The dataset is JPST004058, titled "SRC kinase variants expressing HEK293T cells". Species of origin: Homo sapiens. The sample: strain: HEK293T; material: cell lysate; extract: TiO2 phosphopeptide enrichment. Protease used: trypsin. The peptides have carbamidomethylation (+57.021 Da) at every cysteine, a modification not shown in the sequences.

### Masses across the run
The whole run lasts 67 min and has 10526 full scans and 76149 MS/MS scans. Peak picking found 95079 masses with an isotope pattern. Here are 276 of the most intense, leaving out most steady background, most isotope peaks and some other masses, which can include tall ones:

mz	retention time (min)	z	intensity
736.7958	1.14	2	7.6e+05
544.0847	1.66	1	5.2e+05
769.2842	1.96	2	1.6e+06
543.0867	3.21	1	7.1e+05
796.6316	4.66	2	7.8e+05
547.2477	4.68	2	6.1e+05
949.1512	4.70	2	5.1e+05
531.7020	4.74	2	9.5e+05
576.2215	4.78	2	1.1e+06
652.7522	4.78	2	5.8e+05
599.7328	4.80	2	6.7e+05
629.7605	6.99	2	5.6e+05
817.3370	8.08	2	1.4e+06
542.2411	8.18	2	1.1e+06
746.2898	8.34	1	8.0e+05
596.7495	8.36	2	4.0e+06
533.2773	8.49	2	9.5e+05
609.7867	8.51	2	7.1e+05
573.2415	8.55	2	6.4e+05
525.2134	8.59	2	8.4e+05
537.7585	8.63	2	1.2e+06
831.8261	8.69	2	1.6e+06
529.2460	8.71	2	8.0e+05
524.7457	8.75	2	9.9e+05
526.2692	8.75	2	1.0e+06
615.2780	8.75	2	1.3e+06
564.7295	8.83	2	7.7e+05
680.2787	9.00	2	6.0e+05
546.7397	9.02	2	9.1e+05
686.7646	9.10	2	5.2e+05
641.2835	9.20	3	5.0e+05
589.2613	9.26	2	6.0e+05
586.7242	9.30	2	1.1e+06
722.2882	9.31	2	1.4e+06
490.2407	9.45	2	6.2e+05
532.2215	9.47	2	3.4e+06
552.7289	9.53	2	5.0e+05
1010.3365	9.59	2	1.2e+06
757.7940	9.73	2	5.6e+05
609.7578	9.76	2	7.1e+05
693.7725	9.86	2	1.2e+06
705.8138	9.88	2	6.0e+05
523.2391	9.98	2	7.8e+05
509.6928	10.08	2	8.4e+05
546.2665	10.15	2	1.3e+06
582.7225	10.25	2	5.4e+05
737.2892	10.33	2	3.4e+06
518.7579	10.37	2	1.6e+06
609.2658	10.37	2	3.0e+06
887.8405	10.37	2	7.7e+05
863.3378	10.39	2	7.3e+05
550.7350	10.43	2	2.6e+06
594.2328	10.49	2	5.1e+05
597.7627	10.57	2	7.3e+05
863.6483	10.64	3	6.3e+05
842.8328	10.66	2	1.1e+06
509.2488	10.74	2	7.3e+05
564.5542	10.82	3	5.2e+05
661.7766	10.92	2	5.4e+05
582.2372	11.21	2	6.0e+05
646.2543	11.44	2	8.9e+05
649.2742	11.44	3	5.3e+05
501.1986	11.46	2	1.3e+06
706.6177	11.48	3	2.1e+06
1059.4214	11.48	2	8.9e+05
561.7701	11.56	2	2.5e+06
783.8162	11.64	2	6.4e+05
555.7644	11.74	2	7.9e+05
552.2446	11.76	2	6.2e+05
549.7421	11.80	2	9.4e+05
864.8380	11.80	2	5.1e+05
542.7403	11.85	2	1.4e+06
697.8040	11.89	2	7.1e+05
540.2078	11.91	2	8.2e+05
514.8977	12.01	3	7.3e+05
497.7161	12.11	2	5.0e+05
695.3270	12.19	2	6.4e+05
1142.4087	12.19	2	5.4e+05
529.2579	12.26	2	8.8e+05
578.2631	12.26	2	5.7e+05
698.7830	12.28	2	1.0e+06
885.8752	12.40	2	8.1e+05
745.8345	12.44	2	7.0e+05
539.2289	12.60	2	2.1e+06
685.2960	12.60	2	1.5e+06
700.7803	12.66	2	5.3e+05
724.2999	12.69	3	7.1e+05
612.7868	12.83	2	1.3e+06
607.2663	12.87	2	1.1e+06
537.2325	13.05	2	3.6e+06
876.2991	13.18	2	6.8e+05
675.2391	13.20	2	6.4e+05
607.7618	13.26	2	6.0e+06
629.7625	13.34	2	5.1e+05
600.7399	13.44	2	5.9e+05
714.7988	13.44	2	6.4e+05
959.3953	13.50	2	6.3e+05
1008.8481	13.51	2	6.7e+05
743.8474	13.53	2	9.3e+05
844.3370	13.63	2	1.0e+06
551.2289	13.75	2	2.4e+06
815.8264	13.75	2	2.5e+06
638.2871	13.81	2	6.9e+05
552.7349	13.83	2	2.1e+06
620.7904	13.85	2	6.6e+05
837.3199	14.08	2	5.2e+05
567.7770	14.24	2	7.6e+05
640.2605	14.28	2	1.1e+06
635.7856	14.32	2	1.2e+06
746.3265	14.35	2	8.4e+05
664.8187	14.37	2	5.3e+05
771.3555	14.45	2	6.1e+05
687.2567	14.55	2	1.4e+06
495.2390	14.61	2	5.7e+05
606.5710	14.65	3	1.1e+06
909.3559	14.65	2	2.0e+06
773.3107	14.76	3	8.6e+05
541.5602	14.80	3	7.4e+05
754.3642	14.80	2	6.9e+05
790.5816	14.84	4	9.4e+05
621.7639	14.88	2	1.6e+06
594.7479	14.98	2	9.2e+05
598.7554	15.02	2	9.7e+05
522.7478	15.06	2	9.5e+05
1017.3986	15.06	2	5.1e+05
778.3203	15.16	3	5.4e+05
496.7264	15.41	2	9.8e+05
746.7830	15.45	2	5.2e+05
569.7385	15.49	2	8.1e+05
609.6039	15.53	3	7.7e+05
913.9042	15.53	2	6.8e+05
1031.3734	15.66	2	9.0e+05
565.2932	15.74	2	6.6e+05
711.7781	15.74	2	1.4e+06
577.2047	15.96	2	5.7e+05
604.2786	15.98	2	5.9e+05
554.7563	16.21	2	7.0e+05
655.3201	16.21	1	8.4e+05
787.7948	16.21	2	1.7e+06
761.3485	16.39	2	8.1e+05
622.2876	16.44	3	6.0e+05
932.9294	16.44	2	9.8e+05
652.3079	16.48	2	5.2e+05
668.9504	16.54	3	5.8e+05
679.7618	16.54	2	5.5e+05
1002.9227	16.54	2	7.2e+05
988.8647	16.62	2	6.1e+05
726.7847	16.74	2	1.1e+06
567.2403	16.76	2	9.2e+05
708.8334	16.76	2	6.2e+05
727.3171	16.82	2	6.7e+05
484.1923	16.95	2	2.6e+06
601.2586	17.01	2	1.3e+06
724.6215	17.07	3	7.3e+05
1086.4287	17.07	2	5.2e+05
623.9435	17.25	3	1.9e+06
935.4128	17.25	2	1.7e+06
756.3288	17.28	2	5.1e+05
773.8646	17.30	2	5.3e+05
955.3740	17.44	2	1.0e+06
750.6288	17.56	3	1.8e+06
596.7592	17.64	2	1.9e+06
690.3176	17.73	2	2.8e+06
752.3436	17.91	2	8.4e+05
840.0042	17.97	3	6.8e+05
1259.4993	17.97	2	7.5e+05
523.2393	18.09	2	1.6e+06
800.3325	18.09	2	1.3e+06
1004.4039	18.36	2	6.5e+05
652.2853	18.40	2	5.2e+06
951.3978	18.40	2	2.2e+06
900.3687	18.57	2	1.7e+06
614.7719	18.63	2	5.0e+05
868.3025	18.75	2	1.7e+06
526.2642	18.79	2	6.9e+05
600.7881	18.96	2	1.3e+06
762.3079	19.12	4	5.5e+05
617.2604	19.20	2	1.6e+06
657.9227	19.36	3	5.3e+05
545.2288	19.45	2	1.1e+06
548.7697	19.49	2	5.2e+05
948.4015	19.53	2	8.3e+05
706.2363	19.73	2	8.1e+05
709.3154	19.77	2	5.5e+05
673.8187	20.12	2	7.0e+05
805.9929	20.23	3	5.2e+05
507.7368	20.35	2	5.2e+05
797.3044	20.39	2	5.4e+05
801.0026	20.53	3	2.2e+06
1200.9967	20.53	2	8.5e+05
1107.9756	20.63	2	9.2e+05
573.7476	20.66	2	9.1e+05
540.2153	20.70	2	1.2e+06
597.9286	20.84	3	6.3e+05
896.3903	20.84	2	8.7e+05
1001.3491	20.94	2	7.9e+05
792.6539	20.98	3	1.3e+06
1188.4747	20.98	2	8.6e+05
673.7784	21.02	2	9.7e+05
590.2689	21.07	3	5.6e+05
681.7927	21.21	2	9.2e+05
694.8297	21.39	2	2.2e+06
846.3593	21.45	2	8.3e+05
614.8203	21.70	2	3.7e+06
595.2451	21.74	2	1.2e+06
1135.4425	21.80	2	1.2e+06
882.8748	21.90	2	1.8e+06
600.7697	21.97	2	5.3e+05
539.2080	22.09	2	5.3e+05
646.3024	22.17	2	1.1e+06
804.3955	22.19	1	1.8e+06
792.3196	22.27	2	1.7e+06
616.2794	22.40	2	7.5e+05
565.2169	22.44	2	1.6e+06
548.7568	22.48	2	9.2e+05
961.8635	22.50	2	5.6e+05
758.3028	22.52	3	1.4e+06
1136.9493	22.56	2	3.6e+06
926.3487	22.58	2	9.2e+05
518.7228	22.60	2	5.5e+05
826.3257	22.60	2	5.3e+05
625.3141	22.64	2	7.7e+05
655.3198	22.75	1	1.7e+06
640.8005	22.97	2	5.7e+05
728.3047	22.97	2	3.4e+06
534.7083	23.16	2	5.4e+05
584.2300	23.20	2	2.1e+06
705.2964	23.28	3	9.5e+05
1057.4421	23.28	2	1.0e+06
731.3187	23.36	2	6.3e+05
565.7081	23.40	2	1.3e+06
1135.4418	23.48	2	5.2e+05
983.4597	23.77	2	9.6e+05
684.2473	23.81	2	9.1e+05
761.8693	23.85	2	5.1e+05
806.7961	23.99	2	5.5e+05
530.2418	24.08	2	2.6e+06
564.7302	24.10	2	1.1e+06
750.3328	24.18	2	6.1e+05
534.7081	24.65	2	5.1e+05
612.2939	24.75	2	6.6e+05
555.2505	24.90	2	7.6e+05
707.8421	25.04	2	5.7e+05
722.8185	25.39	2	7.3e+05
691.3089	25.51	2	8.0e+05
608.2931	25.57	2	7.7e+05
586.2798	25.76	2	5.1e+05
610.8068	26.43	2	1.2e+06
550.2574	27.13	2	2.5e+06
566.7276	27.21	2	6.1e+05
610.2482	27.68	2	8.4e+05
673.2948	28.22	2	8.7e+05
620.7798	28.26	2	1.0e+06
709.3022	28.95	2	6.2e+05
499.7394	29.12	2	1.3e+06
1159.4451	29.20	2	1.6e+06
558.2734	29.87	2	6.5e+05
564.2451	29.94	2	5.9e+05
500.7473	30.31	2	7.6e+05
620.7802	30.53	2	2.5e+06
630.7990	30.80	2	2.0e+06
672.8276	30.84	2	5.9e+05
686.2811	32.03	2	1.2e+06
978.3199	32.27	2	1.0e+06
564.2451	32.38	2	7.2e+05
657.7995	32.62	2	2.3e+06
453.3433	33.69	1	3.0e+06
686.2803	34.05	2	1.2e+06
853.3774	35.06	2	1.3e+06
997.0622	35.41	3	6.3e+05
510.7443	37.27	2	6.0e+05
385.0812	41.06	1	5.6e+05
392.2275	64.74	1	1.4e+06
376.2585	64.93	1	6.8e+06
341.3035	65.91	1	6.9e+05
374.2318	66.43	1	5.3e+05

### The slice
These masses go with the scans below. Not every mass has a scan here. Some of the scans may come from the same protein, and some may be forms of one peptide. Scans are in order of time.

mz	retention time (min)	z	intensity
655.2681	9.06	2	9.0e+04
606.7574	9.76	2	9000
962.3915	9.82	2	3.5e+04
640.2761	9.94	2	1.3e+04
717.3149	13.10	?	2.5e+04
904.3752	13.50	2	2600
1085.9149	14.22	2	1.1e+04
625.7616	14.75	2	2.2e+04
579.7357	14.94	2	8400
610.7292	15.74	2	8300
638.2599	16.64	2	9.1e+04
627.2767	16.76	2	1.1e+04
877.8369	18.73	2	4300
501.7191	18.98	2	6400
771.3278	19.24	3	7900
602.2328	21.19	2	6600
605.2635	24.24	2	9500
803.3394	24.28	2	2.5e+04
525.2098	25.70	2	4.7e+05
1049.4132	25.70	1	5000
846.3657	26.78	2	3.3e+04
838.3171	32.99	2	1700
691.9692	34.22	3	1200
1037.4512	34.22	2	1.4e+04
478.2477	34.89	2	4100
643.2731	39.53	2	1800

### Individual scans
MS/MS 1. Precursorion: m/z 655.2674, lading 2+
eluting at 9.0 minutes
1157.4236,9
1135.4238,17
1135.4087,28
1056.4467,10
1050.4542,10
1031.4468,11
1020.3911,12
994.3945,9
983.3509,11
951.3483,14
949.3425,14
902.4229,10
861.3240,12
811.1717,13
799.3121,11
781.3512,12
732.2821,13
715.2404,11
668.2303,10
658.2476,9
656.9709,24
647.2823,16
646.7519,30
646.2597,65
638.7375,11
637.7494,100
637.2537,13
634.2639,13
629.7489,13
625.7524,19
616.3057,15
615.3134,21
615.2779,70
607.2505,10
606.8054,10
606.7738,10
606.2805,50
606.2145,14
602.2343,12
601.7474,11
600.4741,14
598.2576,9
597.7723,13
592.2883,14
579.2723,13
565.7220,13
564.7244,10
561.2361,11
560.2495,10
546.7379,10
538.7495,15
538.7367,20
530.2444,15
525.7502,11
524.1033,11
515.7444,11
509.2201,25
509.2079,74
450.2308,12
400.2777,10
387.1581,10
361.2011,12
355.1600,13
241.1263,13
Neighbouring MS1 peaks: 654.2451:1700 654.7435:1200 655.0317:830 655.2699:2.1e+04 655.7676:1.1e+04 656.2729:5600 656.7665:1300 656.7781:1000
Matched peaks: y_5 = 732.28, y_6 +E = 861.32, y_7²⁺ +R = 509.21, b_6 = 949.34, b_7 +A = 1020.39, b_8 +D = 1135.41, y_5-NH3 = 715.24, y_8-H2O²⁺ = 564.72, b_4-H2O = 560.25, b_4-NH3 = 561.24, p-H3PO4²⁺ = 606.28, p-H2O²⁺ = 646.26, p-NH3²⁺ = 646.75
Best match: YEREQY[Phospho]ADR
Probability: 99%
Source protein: RNA-binding protein 4 (RBM4, Q9BWF3)

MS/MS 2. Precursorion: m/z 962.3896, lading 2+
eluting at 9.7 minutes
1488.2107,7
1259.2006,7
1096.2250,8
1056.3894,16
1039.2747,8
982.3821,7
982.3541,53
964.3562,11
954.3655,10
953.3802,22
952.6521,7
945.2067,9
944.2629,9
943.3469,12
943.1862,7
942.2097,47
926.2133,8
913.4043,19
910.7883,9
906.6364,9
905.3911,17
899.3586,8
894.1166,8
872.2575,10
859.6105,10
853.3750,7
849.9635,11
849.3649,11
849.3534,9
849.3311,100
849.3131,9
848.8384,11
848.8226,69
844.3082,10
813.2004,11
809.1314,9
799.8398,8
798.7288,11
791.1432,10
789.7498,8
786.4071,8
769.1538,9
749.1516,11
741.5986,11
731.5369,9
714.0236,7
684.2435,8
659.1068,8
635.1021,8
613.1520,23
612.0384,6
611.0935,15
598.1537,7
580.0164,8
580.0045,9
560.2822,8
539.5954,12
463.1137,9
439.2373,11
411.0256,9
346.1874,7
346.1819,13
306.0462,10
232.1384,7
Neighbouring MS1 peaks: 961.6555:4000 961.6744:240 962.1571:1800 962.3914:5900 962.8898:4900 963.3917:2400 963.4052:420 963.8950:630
Matched peaks: y_2 +GR = 232.14, y_4 +GG = 346.18, y_8 = 684.24, y_14 = 1056.39, y_24²⁺ = 848.82, b_5 = 439.24, y_13-NH3 = 982.35, y_24-H3PO4²⁺ = 799.84, y_25-H3PO4²⁺ = 849.36, p-H3PO4²⁺ = 913.40, p-H2O²⁺ = 953.38, y_24²⁺+i = 849.33
Best match: QVPGGGGGGGSGGGGGSGGGGS[Phospho]GGGR
Probability: 85%
Could also be: QVPGGGGGGGSGGGGGS[Phospho]GGGGSGGGR [5%]
The fragments leave the site open.
Source protein: Signal recognition particle subunit SRP68 (SRP68, Q9UHB9)

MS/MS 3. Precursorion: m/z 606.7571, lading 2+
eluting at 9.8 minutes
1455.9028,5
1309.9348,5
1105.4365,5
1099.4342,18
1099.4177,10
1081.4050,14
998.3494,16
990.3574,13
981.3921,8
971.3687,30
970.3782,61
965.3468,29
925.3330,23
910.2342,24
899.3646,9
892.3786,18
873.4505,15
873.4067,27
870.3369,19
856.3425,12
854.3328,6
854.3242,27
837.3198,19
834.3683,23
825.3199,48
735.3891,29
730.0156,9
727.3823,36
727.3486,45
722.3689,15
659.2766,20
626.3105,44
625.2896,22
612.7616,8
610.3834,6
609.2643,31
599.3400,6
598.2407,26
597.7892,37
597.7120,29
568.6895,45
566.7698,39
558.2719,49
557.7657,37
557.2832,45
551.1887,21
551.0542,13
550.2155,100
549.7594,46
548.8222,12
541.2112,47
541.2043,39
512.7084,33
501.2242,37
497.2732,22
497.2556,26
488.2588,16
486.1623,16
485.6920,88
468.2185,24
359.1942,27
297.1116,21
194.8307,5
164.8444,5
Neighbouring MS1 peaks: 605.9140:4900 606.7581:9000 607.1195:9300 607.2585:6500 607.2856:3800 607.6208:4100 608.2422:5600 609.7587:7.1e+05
Matched peaks: y_4 = 497.26, y_6 +TE = 727.35, y_7 +Y[Phospho] = 970.38, y_7²⁺ = 485.69, y_8 +E = 1099.42, y_8²⁺ = 550.22, b_3 +LEY[Phospho] = 486.16, y_5-NH3 = 609.26, y_8-H2O = 1081.41, y_8-H2O²⁺ = 541.21, p-H3PO4²⁺ = 557.77, p-NH3²⁺ = 598.24, p-H3PO4²⁺+i = 558.27
Best match: LEY[Phospho]TEHQGR
Probability: 99%
Source protein: Basic helix-loop-helix ARNT-like protein 1 (BMAL1, O00327)

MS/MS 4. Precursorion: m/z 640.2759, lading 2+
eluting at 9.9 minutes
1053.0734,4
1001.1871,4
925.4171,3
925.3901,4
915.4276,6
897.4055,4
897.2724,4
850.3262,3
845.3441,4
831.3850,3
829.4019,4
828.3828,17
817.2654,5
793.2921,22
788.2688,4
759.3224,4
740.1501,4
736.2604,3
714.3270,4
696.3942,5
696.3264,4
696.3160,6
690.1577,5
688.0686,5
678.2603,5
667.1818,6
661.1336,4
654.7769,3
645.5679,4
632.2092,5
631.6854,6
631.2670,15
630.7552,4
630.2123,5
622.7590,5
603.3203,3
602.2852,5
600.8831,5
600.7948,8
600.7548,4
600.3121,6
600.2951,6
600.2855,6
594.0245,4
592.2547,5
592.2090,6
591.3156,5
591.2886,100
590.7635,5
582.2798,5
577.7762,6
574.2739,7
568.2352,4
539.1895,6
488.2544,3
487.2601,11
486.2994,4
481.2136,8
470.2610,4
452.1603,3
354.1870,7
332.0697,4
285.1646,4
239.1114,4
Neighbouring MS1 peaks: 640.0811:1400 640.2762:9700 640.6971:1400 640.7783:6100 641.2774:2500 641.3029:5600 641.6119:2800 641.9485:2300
Matched peaks: y_5 = 487.26, y_6 +D = 602.29, y_8 +PE = 828.38, b_3 +GAR = 285.16, b_4 +S[Phospho] = 452.16, b_6 +PE = 678.26, b_7 +D = 793.29, y_9-H3PO4 = 897.41, b_4-H3PO4 = 354.19, p-H3PO4²⁺ = 591.29, p-H2O²⁺ = 631.27
Best match: GARS[Phospho]PEDGPSAR
Probability: 90%
Source protein: Arf-GAP with SH3 domain, ANK repeat and PH domain-containing protein 3 (ASAP3, Q8TDY4)

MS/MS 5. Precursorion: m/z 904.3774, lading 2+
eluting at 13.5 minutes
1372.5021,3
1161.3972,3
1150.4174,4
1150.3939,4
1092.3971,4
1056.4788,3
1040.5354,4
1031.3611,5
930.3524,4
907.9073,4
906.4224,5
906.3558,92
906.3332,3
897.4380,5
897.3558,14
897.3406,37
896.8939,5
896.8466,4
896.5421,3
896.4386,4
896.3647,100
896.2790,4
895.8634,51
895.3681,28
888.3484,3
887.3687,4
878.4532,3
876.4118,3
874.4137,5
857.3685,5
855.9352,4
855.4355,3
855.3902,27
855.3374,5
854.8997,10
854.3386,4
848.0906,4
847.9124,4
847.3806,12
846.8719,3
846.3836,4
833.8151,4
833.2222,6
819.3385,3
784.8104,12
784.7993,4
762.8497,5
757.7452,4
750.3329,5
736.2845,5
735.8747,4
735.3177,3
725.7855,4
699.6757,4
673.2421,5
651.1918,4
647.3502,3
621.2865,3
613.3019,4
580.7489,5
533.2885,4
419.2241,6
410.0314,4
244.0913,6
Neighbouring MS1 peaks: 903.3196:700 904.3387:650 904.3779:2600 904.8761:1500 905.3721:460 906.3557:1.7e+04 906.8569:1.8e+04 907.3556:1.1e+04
Matched peaks: y_4 = 419.22, y_6 +SD = 621.29, y_7 +E = 750.33, y_10 +EDS[Phospho] = 1161.40, b_5 = 647.35, y_8-H3PO4 = 819.34, b_11-NH3 = 1372.50, p-H3PO4²⁺ = 855.39, p-H2O²⁺ = 895.37, p-NH3²⁺ = 895.86, p-NH3²⁺+i = 896.36
Best match: QINYKEDS[Phospho]ESDGSQK
Probability: 85%
Source protein: Remodeling and spacing factor 1 (RSF1, Q96T23)

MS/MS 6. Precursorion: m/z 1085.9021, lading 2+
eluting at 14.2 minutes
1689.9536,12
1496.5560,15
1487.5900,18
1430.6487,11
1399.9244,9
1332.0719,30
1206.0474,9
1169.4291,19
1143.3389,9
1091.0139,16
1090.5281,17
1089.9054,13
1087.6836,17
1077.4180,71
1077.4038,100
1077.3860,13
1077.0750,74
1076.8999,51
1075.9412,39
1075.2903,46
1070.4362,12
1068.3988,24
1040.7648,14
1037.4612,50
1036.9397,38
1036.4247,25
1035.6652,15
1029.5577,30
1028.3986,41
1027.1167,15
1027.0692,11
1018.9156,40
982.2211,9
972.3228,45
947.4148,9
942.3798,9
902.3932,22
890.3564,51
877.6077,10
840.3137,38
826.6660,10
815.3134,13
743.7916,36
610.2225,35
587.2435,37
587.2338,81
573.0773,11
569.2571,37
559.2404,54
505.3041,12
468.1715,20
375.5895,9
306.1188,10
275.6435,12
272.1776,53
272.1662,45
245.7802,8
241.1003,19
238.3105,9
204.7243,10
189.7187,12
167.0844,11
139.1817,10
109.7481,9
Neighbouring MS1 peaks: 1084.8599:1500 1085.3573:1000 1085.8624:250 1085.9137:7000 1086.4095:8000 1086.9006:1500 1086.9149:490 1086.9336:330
Matched peaks: y_8 = 972.32, b_5 = 587.23, b_8 +PEE = 942.38, b_9 +Q = 1070.44, y_13-H3PO4²⁺ = 743.79, p-H2O²⁺ = 1076.90, p-NH3²⁺ = 1077.39, p-H2O²⁺+i = 1077.40
Best match: EQEAEPEEQEEDS[Phospho]SSDPR
Probability: 30%
Could also be: EQEAEPEEQEEDSS[Phospho]SDPR [15%]; EQEAEPEEQEEDSSS[Phospho]DPR [10%]
The fragments leave the site open.
Source protein: Microfibrillar-associated protein 1 (MFAP1, P55081), if the peptide is right

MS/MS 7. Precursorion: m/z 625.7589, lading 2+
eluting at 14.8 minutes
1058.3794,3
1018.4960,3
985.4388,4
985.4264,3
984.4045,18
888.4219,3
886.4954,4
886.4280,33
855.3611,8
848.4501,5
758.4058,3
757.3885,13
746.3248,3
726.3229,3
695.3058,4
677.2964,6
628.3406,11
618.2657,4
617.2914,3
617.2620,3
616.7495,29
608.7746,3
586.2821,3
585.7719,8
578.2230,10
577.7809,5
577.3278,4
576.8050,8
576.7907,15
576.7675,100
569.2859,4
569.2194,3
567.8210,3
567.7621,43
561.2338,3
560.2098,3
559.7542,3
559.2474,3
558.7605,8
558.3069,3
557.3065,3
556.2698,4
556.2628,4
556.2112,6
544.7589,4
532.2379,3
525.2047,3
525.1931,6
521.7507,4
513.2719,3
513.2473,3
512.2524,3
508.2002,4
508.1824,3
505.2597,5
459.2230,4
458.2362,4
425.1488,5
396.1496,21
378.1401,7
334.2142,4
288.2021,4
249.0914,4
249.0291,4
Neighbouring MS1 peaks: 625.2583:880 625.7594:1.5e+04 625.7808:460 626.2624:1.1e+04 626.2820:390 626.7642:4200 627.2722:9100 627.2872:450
Matched peaks: y_4 = 556.21, y_6 +AV = 726.32, y_7 +E = 855.36, y_8 +E = 984.40, y_9²⁺ +H = 561.23, b_3 +EHE = 396.15, b_4 +E = 525.19, b_6 +AV = 695.31, y_4-H3PO4 = 458.24, y_5-H3PO4 = 557.31, y_6-H3PO4 = 628.34, y_7-H3PO4 = 757.39, y_8-H3PO4 = 886.43, y_9-H3PO4²⁺ = 512.25, b_3-H2O = 378.14, b_5-H2O = 578.22, b_6-H2O = 677.30, b_9-H2O = 1058.38, p-H3PO4²⁺ = 576.77, p-H2O²⁺ = 616.75
Best match: EHEEAVS[Phospho]VDR
Probability: 99%
Source protein: S-methyl-5'-thioadenosine phosphorylase (MTAP, Q13126)

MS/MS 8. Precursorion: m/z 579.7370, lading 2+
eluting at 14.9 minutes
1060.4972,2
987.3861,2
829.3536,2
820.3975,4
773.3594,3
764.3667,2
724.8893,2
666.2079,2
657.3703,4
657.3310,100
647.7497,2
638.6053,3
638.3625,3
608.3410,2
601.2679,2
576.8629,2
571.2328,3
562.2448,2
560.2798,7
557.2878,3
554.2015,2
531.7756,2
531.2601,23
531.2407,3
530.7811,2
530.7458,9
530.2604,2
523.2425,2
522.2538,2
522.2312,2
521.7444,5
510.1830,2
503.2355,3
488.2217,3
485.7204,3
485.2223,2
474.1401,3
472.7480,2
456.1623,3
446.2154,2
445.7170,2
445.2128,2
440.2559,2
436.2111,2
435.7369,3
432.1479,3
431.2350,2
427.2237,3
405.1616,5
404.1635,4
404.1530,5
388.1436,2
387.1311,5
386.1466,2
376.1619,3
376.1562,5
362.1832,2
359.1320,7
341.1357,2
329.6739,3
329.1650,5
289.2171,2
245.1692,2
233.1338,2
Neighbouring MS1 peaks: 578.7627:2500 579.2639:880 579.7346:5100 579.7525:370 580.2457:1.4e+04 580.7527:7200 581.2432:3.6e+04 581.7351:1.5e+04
Matched peaks: y_6 = 560.28, y_7 +P = 657.33, y_7²⁺ = 329.17, y_8 +Y = 820.40, y_9 +S[Phospho] = 987.39, y_9-H3PO4²⁺ = 445.21, b_4-H3PO4 = 404.15, b_9-H3PO4 = 829.35, p-H3PO4²⁺ = 530.75, y_9-H3PO4²⁺+i = 445.72
Best match: GNS[Phospho]YPGAAEGR
Probability: 99%
Source protein: Zinc finger protein 629 (ZNF629, Q9UEG4)

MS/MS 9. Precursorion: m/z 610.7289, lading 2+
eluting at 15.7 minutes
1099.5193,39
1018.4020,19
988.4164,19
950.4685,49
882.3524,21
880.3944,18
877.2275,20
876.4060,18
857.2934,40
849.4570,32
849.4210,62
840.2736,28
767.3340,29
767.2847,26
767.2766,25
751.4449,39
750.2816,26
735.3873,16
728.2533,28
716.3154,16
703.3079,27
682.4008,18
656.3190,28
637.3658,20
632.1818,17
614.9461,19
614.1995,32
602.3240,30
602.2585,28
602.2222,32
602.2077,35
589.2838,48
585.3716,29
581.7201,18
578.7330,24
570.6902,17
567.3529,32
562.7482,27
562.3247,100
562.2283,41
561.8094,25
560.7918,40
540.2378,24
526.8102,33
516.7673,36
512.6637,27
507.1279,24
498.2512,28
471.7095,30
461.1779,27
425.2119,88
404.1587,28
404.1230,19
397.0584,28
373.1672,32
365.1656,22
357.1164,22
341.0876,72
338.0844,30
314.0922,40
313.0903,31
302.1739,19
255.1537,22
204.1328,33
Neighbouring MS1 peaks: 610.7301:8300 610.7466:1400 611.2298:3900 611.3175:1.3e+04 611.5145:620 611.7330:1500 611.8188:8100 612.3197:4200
Matched peaks: y_2 +GK = 204.13, y_6 = 767.28, b_2 +PY[Phospho] = 341.09, b_4 +IC = 614.20, b_5 +N = 728.25, b_6 +E = 857.29, b_6-NH3 = 840.27, a_2 = 313.09, p-NH3²⁺ = 602.21
Best match: PY[Phospho]ICNECGK
Probability: 75%
Could also be: PY[Phospho]RCAECGK [15%]
More than one sequence is compatible with the scan.
Source protein: Zinc finger protein 629 (ZNF629, Q9UEG4) (or a close relative), if the peptide is right

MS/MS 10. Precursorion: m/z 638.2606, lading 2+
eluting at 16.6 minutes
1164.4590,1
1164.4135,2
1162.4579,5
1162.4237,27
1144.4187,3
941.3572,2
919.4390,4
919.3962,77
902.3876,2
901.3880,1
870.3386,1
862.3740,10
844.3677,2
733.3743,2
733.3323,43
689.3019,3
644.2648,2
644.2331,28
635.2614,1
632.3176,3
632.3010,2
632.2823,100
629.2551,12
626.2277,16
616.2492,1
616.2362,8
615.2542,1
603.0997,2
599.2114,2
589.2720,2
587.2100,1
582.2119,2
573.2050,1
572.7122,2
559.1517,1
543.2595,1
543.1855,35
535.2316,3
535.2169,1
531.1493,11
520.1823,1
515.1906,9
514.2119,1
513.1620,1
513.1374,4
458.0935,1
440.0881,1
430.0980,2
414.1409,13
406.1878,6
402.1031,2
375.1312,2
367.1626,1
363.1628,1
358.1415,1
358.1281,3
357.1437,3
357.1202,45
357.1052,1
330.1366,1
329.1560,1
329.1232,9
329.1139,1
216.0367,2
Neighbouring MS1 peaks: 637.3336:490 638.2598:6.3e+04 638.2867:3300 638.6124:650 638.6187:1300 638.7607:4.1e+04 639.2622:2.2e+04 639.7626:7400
Matched peaks: y_3 +ACR = 406.19, y_4 +E = 535.23, y_5 +P = 632.28, y_6 +T = 733.33, y_6²⁺ = 367.16, y_7 +E = 862.37, y_8 +G = 919.40, y_9 +Y[Phospho] = 1162.42, b_2 +IY[Phospho] = 357.12, b_3 +G = 414.14, b_4 +E = 543.19, b_5 +T = 644.23, b_7 +PE = 870.34, b_8 +A = 941.36, y_5-NH3 = 615.25, y_7-H2O = 844.37, y_8-H2O = 901.39, y_9-H2O = 1144.42, y_9-H2O²⁺ = 572.71, y_9-NH3²⁺ = 573.21, b_5-H2O = 626.23, a_2 = 329.12, a_4 = 515.19, a_5 = 616.24, p-H3PO4²⁺ = 589.27, p-H2O²⁺ = 629.26, int(Y[Phospho]GE) = 430.10, int(Y[Phospho]GET) = 531.15
Best match: IY[Phospho]GETPEACR
Probability: 99%
Source protein: RNA-binding protein FXR2 (FXR2, P51116)

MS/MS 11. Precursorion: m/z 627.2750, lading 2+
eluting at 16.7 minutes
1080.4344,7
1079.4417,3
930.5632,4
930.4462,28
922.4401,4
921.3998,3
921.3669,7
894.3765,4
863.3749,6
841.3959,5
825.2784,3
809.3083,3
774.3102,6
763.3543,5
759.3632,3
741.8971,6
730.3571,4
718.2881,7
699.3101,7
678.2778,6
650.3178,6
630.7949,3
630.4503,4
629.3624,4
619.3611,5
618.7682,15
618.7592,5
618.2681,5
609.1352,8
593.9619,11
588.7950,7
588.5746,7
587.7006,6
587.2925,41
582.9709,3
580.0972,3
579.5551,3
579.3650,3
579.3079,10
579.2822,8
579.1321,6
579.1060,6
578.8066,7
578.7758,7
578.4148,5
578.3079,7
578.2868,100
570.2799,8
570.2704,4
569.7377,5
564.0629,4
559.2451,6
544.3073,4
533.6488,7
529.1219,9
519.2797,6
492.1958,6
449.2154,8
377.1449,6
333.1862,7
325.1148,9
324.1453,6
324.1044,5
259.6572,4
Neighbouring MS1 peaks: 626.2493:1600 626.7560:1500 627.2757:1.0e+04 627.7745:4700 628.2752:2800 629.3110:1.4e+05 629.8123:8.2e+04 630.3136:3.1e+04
Matched peaks: y_3 +TGR = 333.19, y_8 = 930.45, b_2 +RS[Phospho] = 324.10, b_4 +PA = 492.20, b_5 +W = 678.28, b_7 +NE = 921.37, b_9 +TG = 1079.44, y_5-NH3 = 559.25, y_9-NH3 = 1080.43, b_6-H2O = 774.31, p-H3PO4²⁺ = 578.29, p-H2O²⁺ = 618.27, p-NH3²⁺ = 618.76, int(PAWNET) = 699.31
Best match: RS[Phospho]PAWNETGR
Probability: 99%
Source protein: Trinucleotide repeat-containing gene 6B protein (TNRC6B, Q9UPQ9)

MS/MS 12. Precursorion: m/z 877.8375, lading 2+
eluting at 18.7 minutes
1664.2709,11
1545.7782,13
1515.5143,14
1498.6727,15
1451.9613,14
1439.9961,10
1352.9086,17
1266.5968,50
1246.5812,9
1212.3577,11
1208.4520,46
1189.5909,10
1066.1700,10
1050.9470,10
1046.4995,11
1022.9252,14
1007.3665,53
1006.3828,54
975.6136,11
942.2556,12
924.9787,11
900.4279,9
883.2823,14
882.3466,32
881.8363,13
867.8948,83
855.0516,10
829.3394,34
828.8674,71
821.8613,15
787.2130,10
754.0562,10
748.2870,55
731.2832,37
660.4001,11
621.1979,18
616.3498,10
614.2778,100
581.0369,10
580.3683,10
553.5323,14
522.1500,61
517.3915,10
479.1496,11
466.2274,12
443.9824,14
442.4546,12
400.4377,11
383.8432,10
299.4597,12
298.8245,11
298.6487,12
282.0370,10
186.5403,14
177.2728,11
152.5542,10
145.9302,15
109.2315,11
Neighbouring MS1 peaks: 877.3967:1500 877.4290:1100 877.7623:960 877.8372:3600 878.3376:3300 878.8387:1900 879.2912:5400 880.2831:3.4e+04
Matched peaks: y_6 = 748.29, y_8 +EE = 1006.38, b_4 = 621.20, b_7 +KEE = 1007.37, b_5-H2O = 731.28
Best match: FY[Phospho]ETKEESY[Phospho]SPSK
Probability: 60%
Could also be: FY[Phospho]ETKEESYSPS[Phospho]K [10%]; FYET[Phospho]KEESY[Phospho]SPSK [10%]
The fragments leave the site open.
Source protein: Remodeling and spacing factor 1 (RSF1, Q96T23)

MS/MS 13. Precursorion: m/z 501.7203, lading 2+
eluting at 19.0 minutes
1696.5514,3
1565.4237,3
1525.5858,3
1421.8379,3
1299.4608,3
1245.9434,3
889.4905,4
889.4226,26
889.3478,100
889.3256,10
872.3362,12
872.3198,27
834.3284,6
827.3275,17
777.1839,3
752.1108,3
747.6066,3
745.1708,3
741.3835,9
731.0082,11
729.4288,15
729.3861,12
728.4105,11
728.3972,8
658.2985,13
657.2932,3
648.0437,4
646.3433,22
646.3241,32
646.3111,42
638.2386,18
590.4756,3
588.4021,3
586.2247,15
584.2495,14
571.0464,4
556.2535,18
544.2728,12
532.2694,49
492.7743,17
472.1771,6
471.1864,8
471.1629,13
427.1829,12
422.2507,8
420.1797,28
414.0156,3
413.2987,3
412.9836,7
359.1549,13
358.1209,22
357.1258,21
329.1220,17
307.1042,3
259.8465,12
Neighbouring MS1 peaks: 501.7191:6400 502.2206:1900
Matched peaks: y_4 = 532.27, y_5 +N = 646.31, y_6 +Y[Phospho] = 889.35, b_2 +IY[Phospho] = 357.13, b_3 +N = 471.16, b_4 +I = 584.25, y_6-NH3 = 872.32, a_2 = 329.12, a_4 = 556.25
Best match: IY[Phospho]NIEDR
Probability: 98%
Source protein: Lysine-specific demethylase 2A (KDM2A, Q9Y2K7)

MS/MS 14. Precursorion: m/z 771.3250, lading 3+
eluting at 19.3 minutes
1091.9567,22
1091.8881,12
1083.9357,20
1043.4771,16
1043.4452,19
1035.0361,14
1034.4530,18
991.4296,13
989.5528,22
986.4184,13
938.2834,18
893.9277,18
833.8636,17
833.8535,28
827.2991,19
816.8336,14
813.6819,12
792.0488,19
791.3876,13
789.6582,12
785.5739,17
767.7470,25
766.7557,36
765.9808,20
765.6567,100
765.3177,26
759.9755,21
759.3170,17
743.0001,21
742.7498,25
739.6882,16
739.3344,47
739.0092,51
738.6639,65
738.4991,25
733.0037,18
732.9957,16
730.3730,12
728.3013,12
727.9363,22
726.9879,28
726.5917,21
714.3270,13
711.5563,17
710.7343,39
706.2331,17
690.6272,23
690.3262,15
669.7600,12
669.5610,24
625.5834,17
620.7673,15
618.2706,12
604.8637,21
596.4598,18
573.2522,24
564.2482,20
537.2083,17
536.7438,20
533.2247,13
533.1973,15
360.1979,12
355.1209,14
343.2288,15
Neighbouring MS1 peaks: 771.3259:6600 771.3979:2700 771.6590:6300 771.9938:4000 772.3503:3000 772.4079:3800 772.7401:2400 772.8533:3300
Matched peaks: y_11²⁺ = 669.76, y_14²⁺ +TLN = 833.85, y_18²⁺ = 1034.45, y_19²⁺ +D = 1091.96, b_11²⁺ = 620.77, p-H3PO4³⁺ = 738.66, p-H2O³⁺ = 765.32, p-NH3³⁺ = 765.66
Best match: EDSNSLTLNHEAEKEDS[Phospho]ADK
Probability: 70%
Could also be: EDS[Phospho]NSLTLNHEAEKEDSADK [5%]; EDSNSLT[Phospho]LNHEAEKEDSADK [5%]
The fragments leave the site open.
Source protein: Rab9 effector protein with kelch motifs (RABEPK, Q7Z6M1)

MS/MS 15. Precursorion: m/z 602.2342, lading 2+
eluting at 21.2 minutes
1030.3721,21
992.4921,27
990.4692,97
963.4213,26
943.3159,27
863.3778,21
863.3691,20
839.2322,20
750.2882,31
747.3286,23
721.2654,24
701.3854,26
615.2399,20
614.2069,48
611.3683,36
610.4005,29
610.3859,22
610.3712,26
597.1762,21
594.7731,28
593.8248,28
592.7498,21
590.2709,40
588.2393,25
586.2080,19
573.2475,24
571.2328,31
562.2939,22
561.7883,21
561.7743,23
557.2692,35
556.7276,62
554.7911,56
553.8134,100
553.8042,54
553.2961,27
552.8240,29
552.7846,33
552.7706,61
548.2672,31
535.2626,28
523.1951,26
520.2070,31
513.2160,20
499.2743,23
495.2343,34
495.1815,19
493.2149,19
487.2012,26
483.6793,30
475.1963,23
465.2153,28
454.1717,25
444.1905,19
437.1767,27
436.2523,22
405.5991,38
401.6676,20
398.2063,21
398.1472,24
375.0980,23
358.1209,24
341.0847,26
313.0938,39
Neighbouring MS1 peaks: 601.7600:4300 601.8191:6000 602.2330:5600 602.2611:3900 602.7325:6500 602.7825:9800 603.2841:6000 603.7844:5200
Matched peaks: y_4 = 493.21, y_5 +P = 590.27, y_6 +C = 750.29, y_7 +L = 863.38, b_2 +PY[Phospho] = 341.08, b_3 +L = 454.17, b_4 +C = 614.21, y_4-H2O = 475.20, a_2 = 313.09, a_4 = 586.21
Best match: PY[Phospho]LCPECGK
Probability: 50%
Source protein: Zinc finger protein 48 (ZNF48, Q96MX3), if the peptide is right

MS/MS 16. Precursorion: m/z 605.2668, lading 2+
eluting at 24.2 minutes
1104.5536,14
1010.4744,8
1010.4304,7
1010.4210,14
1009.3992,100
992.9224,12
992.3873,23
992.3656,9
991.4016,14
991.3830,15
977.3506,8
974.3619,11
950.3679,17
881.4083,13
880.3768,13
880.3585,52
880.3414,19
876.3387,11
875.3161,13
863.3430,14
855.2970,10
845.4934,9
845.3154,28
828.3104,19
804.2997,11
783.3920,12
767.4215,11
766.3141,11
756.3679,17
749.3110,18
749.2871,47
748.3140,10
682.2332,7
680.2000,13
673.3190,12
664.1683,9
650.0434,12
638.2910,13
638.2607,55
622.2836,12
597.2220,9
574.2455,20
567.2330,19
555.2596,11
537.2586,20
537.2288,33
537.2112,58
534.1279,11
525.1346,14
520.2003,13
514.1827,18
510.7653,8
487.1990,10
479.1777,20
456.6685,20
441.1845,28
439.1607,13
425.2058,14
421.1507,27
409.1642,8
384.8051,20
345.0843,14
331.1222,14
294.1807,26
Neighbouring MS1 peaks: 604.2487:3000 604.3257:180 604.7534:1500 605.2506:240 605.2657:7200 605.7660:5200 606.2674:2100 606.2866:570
Matched peaks: y_2 +FK = 294.18, y_3 +Y[Phospho] = 537.21, y_4 +T = 638.26, y_5 +Q = 766.31, y_6 +N = 880.36, y_7 +E = 1009.40, b_6 = 673.32, y_5-H2O = 748.31, y_5-NH3 = 749.29, y_6-NH3 = 863.34, y_7-H2O = 991.38, y_7-NH3 = 992.37
Best match: SLENQTY[Phospho]FK
Probability: 99%
Source protein: A-kinase anchor protein 9 (AKAP9, Q99996)

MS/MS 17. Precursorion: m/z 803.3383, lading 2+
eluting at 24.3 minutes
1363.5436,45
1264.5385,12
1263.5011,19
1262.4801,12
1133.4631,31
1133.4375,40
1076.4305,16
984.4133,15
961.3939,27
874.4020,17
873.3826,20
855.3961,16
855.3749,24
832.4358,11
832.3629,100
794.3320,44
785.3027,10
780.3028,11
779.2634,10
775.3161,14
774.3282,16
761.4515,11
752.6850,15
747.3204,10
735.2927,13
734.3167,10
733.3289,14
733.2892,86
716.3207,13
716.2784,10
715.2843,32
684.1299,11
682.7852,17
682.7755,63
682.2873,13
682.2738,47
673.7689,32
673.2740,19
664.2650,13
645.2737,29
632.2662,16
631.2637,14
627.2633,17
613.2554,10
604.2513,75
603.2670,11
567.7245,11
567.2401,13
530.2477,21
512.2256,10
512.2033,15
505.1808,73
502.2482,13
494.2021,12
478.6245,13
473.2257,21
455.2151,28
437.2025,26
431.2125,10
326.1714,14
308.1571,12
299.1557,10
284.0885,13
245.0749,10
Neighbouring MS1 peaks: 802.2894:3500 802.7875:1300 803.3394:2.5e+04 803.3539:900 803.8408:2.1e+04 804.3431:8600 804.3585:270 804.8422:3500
Matched peaks: y_3 +Y[Phospho]SR = 505.18, y_4 +V = 604.25, y_5 +E = 733.29, y_6 +V = 832.36, y_7 +E = 961.39, y_8 +D = 1076.43, y_9 +G = 1133.46, y_10 +E = 1262.48, y_11 +T = 1363.54, y_11²⁺ = 682.27, b_4 = 473.23, b_5 +G = 530.25, b_6 +D = 645.27, b_7 +E = 774.33, b_8 +V = 873.38, y_5-H2O = 715.28, y_11-H2O²⁺ = 673.27, y_11-NH3²⁺ = 673.77, b_3-H2O = 326.17, b_4-H2O = 455.22, b_6-H2O = 627.26, b_8-H2O = 855.37, b_9-H2O = 984.41, a_5 = 502.25, p-H2O²⁺ = 794.33, int(DE) = 245.07, y_11²⁺+i = 682.78
Best match: EITEGDEVEVY[Phospho]SR
Probability: 99%
Source protein: RNA-binding protein FXR2 (FXR2, P51116)

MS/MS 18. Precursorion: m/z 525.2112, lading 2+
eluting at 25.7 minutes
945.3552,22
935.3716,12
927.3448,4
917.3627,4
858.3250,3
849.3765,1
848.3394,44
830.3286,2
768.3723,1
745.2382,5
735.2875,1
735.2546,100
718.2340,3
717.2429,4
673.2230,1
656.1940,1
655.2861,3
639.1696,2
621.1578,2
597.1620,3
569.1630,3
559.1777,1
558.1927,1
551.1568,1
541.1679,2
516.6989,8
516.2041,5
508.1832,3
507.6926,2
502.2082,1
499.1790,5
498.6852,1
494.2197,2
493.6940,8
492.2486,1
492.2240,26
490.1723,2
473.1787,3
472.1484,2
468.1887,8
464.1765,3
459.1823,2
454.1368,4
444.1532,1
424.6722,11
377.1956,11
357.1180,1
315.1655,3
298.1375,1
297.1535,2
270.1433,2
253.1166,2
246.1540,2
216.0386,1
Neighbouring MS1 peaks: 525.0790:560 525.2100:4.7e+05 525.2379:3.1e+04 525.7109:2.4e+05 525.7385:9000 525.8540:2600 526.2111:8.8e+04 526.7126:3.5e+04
Matched peaks: y_2 +AR = 246.15, y_3 +M = 377.20, y_4 +D = 492.22, y_5 +Y[Phospho] = 735.25, y_6 +L = 848.34, y_6²⁺ = 424.67, y_7 +S = 935.37, y_7²⁺ = 468.19, b_3 +NSL = 315.17, b_4 +Y[Phospho] = 558.19, b_5 +D = 673.22, y_5-H2O = 717.24, y_5-NH3 = 718.23, y_6-H2O = 830.33, y_7-H2O = 917.36, y_7-H2O²⁺ = 459.18, b_3-H2O = 297.15, b_3-NH3 = 298.14, b_4-NH3 = 541.17, b_5-NH3 = 656.19, p-H2O²⁺ = 516.20, p-NH3²⁺ = 516.70, int(LY[Phospho]) = 357.12, int(SLY[Phospho]) = 444.15, int(LY[Phospho]D) = 472.15, int(SLY[Phospho]D) = 559.18
Best match: NSLY[Phospho]DMAR
Probability: 99%
Source protein: RNA-binding protein 4 (RBM4, Q9BWF3) (or a close relative)

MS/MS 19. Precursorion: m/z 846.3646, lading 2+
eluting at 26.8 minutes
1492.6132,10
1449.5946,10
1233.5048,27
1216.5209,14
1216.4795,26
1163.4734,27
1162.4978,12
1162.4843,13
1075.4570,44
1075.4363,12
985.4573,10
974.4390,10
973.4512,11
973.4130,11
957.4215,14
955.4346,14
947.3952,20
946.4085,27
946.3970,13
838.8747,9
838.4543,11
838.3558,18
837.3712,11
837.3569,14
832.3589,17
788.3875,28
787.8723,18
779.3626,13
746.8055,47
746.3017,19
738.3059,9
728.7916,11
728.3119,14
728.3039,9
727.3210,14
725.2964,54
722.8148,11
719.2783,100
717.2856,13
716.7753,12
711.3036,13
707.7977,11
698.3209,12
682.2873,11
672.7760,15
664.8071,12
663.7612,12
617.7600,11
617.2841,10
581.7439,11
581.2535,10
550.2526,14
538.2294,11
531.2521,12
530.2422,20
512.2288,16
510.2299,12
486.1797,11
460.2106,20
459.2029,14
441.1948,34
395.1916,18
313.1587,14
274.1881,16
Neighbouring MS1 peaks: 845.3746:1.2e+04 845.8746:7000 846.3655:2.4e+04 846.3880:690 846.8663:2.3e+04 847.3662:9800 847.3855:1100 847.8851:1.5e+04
Matched peaks: y_2 +VR = 274.19, y_5 +Y[Phospho]SD = 719.28, y_6 +I = 832.36, y_7 +N = 946.41, y_8 +E = 1075.44, y_8²⁺ = 538.23, y_9 +S = 1162.48, y_9²⁺ = 581.74, y_10 +A = 1233.50, y_12 +SE = 1449.59, y_12²⁺ = 725.30, b_4 = 459.20, b_5 +A = 530.24, b_6 +S = 617.28, b_9 +ENI = 973.45, b_10 +Y[Phospho] = 1216.48, y_11-H2O²⁺ = 672.78, y_12-NH3²⁺ = 716.78, b_4-H2O = 441.19, b_5-H2O = 512.23, b_7-H2O = 728.31, b_9-H2O = 955.43, p-H2O²⁺ = 837.36
Best match: EISEASENIY[Phospho]SDVR
Probability: 99%
Source protein: Protein ELYS (AHCTF1, Q8WYP5)

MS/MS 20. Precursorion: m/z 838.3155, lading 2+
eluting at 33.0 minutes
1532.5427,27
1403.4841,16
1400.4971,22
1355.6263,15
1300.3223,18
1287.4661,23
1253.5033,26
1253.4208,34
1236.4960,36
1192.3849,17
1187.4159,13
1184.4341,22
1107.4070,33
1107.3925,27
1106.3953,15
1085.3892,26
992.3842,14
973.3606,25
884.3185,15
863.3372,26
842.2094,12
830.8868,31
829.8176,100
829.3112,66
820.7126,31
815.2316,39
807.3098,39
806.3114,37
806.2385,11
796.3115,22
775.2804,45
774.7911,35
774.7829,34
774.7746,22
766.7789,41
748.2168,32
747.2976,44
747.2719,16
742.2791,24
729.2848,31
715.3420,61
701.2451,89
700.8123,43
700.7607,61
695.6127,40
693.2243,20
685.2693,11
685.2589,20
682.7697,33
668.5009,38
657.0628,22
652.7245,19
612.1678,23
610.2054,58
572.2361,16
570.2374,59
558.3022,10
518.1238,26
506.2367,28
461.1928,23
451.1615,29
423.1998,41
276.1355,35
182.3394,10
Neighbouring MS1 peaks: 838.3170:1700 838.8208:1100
Matched peaks: y_5 = 747.30, y_8 +DED = 1106.40, y_9 +M[Oxidation] = 1253.42, y_10 +F = 1400.50, y_10²⁺ = 700.76, b_3 +GAF = 276.14, b_4 +F = 423.20, b_5 +M[Oxidation] = 570.24, b_6 +D = 685.27, b_10 = 1187.42, y_5-H2O = 729.28, y_7-H2O = 973.36, b_5-CH4SO = 506.24, b_7-H2O = 796.31, p-CH4SO²⁺ = 806.31, p-H2O²⁺ = 829.31, p-NH3²⁺ = 829.82
Best match: GAFFM[Oxidation]DEDEEVY[Phospho]K
Probability: 99%
Source protein: Microfibrillar-associated protein 1 (MFAP1, P55081)

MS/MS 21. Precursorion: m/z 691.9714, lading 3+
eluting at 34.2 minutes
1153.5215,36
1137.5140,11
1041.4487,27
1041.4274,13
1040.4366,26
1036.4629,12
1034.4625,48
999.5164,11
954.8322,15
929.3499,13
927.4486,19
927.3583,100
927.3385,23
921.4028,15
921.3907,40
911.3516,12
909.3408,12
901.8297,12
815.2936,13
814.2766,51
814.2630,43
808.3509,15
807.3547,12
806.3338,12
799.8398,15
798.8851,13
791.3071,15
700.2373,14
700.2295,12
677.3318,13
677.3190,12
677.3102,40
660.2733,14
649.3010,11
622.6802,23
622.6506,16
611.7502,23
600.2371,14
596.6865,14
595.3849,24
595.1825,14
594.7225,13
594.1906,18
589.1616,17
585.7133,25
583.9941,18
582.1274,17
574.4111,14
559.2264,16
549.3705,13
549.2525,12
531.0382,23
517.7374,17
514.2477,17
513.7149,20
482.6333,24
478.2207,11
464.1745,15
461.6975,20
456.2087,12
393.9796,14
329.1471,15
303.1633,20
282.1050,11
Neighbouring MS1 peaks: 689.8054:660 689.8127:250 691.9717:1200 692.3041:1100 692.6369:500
Matched peaks: y_4 = 478.22, y_5 +A = 549.25, y_6 +Q = 677.31, y_8 +DE = 921.39, y_9 +L = 1034.46, y_9²⁺ = 517.74, b_4 = 456.21, b_6 +Y[Phospho]D = 814.26, b_7 +L = 927.36, b_7²⁺ = 464.17, b_8 +I = 1040.44, b_9 +L = 1153.52, y_6-NH3 = 660.27, b_7-H2O = 909.34, int(EQA) = 329.15, b_8+i = 1041.45
Best match: [Gln->pyro-Glu]-QDTKY[Phospho]DLILDEQAEDSK
Probability: 99%
Source protein: Peptidyl-prolyl cis-trans isomerase-like 4 (PPIL4, Q8WUA2)

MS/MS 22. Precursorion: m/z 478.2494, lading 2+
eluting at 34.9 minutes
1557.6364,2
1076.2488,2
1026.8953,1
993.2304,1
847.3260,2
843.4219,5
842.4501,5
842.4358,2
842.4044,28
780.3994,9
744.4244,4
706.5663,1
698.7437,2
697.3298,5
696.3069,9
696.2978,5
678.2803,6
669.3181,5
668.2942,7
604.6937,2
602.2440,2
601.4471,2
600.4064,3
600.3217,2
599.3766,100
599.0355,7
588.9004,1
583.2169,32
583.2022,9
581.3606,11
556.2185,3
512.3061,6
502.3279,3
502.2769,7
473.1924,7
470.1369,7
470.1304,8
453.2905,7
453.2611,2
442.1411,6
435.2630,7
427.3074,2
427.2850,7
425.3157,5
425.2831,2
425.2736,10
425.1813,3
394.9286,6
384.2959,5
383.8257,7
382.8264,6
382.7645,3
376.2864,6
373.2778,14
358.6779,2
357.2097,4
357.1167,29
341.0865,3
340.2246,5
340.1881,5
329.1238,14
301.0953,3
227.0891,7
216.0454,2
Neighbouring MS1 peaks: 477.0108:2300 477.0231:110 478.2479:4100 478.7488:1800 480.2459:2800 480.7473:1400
Matched peaks: y_3 +LLK = 373.28, y_4 +E = 502.33, y_5 +P = 599.38, y_6 +Y[Phospho] = 842.40, b_2 +IY[Phospho] = 357.12, b_4 +PE = 583.22, b_5 +L = 696.30, y_5-H2O = 581.36, b_5-H2O = 678.28, a_2 = 329.12, int(PEL) = 340.19, int(Y[Phospho]P) = 341.09, int(Y[Phospho]PE) = 470.13
Best match: IY[Phospho]PELLK
Probability: 99%
Source protein: Dynein axonemal assembly factor 5 (DNAAF5, Q86Y56)

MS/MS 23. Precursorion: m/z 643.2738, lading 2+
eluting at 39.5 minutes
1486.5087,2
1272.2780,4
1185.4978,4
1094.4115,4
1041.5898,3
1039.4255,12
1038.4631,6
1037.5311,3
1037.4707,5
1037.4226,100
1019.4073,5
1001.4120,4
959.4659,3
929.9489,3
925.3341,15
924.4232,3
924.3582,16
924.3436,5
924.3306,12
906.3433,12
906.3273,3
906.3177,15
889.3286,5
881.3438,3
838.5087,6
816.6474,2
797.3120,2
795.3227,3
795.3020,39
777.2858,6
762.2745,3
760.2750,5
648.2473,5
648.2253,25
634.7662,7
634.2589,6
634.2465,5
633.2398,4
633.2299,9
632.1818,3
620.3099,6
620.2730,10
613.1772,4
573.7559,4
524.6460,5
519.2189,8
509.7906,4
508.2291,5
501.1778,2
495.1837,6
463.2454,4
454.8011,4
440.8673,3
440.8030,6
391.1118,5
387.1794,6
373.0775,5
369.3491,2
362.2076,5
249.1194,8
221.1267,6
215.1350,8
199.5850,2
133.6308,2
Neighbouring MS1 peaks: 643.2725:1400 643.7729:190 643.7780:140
Matched peaks: y_4 = 648.23, y_5 +F = 795.30, y_6 +E = 924.34, y_7 +L = 1037.42, y_7²⁺ = 519.22, b_2 +TF = 249.12, b_3 +L = 362.21, b_6 +EFY[Phospho] = 881.34, y_5-H2O = 777.29, y_6-H2O = 906.33, y_7-H2O = 1019.41, b_5-H2O = 620.31, a_2 = 221.13, p-H2O²⁺ = 634.26, p-NH3²⁺ = 634.77, int(Y[Phospho]E) = 373.08, int(LEFY[Phospho]) = 633.23
Best match: TFLEFY[Phospho]EEK
Probability: 99%
Source protein: mRNA cap guanine-N(7) methyltransferase (RNMT, O43148)

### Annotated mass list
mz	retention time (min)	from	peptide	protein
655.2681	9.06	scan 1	YEREQY[Phospho]ADR	RBM4
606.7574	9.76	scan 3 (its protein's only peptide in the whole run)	LEY[Phospho]TEHQGR	BMAL1 (rests on one peptide)
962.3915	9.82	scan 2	QVPGGGGGGGSGGGGGSGGGGS[Phospho]GGGR (site uncertain)	SRP68
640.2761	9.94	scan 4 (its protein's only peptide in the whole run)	GARS[Phospho]PEDGPSAR	ASAP3 (rests on one peptide)
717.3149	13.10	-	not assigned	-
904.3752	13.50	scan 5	QINYKEDS[Phospho]ESDGSQK	RSF1
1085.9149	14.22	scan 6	EQEAEPEEQEEDS[Phospho]SSDPR (only a guess)	MFAP1, if the peptide is right
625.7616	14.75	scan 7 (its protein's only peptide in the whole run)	EHEEAVS[Phospho]VDR	MTAP (rests on one peptide)
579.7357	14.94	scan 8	GNS[Phospho]YPGAAEGR	ZNF629
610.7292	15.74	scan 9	PY[Phospho]ICNECGK (uncertain)	ZNF629 (or a close relative), if the peptide is right
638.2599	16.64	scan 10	IY[Phospho]GETPEACR	FXR2
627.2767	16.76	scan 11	RS[Phospho]PAWNETGR	TNRC6B
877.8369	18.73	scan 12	FY[Phospho]ETKEESY[Phospho]SPSK (site uncertain)	RSF1
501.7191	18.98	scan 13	IY[Phospho]NIEDR	KDM2A
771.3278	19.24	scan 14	EDSNSLTLNHEAEKEDS[Phospho]ADK (site uncertain)	RABEPK
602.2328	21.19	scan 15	PY[Phospho]LCPECGK (uncertain)	ZNF48, if the peptide is right
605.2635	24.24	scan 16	SLENQTY[Phospho]FK	AKAP9
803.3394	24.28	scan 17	EITEGDEVEVY[Phospho]SR	FXR2
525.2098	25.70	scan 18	NSLY[Phospho]DMAR	RBM4 (or a close relative)
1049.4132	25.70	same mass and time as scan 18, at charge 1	NSLY[Phospho]DMAR	RBM4 (or a close relative)
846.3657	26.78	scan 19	EISEASENIY[Phospho]SDVR	AHCTF1
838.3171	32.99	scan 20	GAFFM[Oxidation]DEDEEVY[Phospho]K	MFAP1
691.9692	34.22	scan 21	[Gln->pyro-Glu]-QDTKY[Phospho]DLILDEQAEDSK	PPIL4
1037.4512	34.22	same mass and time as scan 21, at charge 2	[Gln->pyro-Glu]-QDTKY[Phospho]DLILDEQAEDSK	PPIL4
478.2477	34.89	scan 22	IY[Phospho]PELLK	DNAAF5
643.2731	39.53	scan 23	TFLEFY[Phospho]EEK	RNMT

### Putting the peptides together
- Scans 1 and 18: 2 peptides of RNA-binding protein 4 (RBM4, Q9BWF3). These scans cover residues 342-358 of its 364 residues. 1 of the peptides could also come from a close relative.
- Scans 5 and 12: 2 peptides of Remodeling and spacing factor 1 (RSF1, Q96T23). These scans cover residues 464-476 and 1214-1228 of its 1441 residues.
- Scans 10 and 17: 2 peptides of RNA-binding protein FXR2 (FXR2, P51116). These scans cover residues 68-80 and 274-283 of its 673 residues.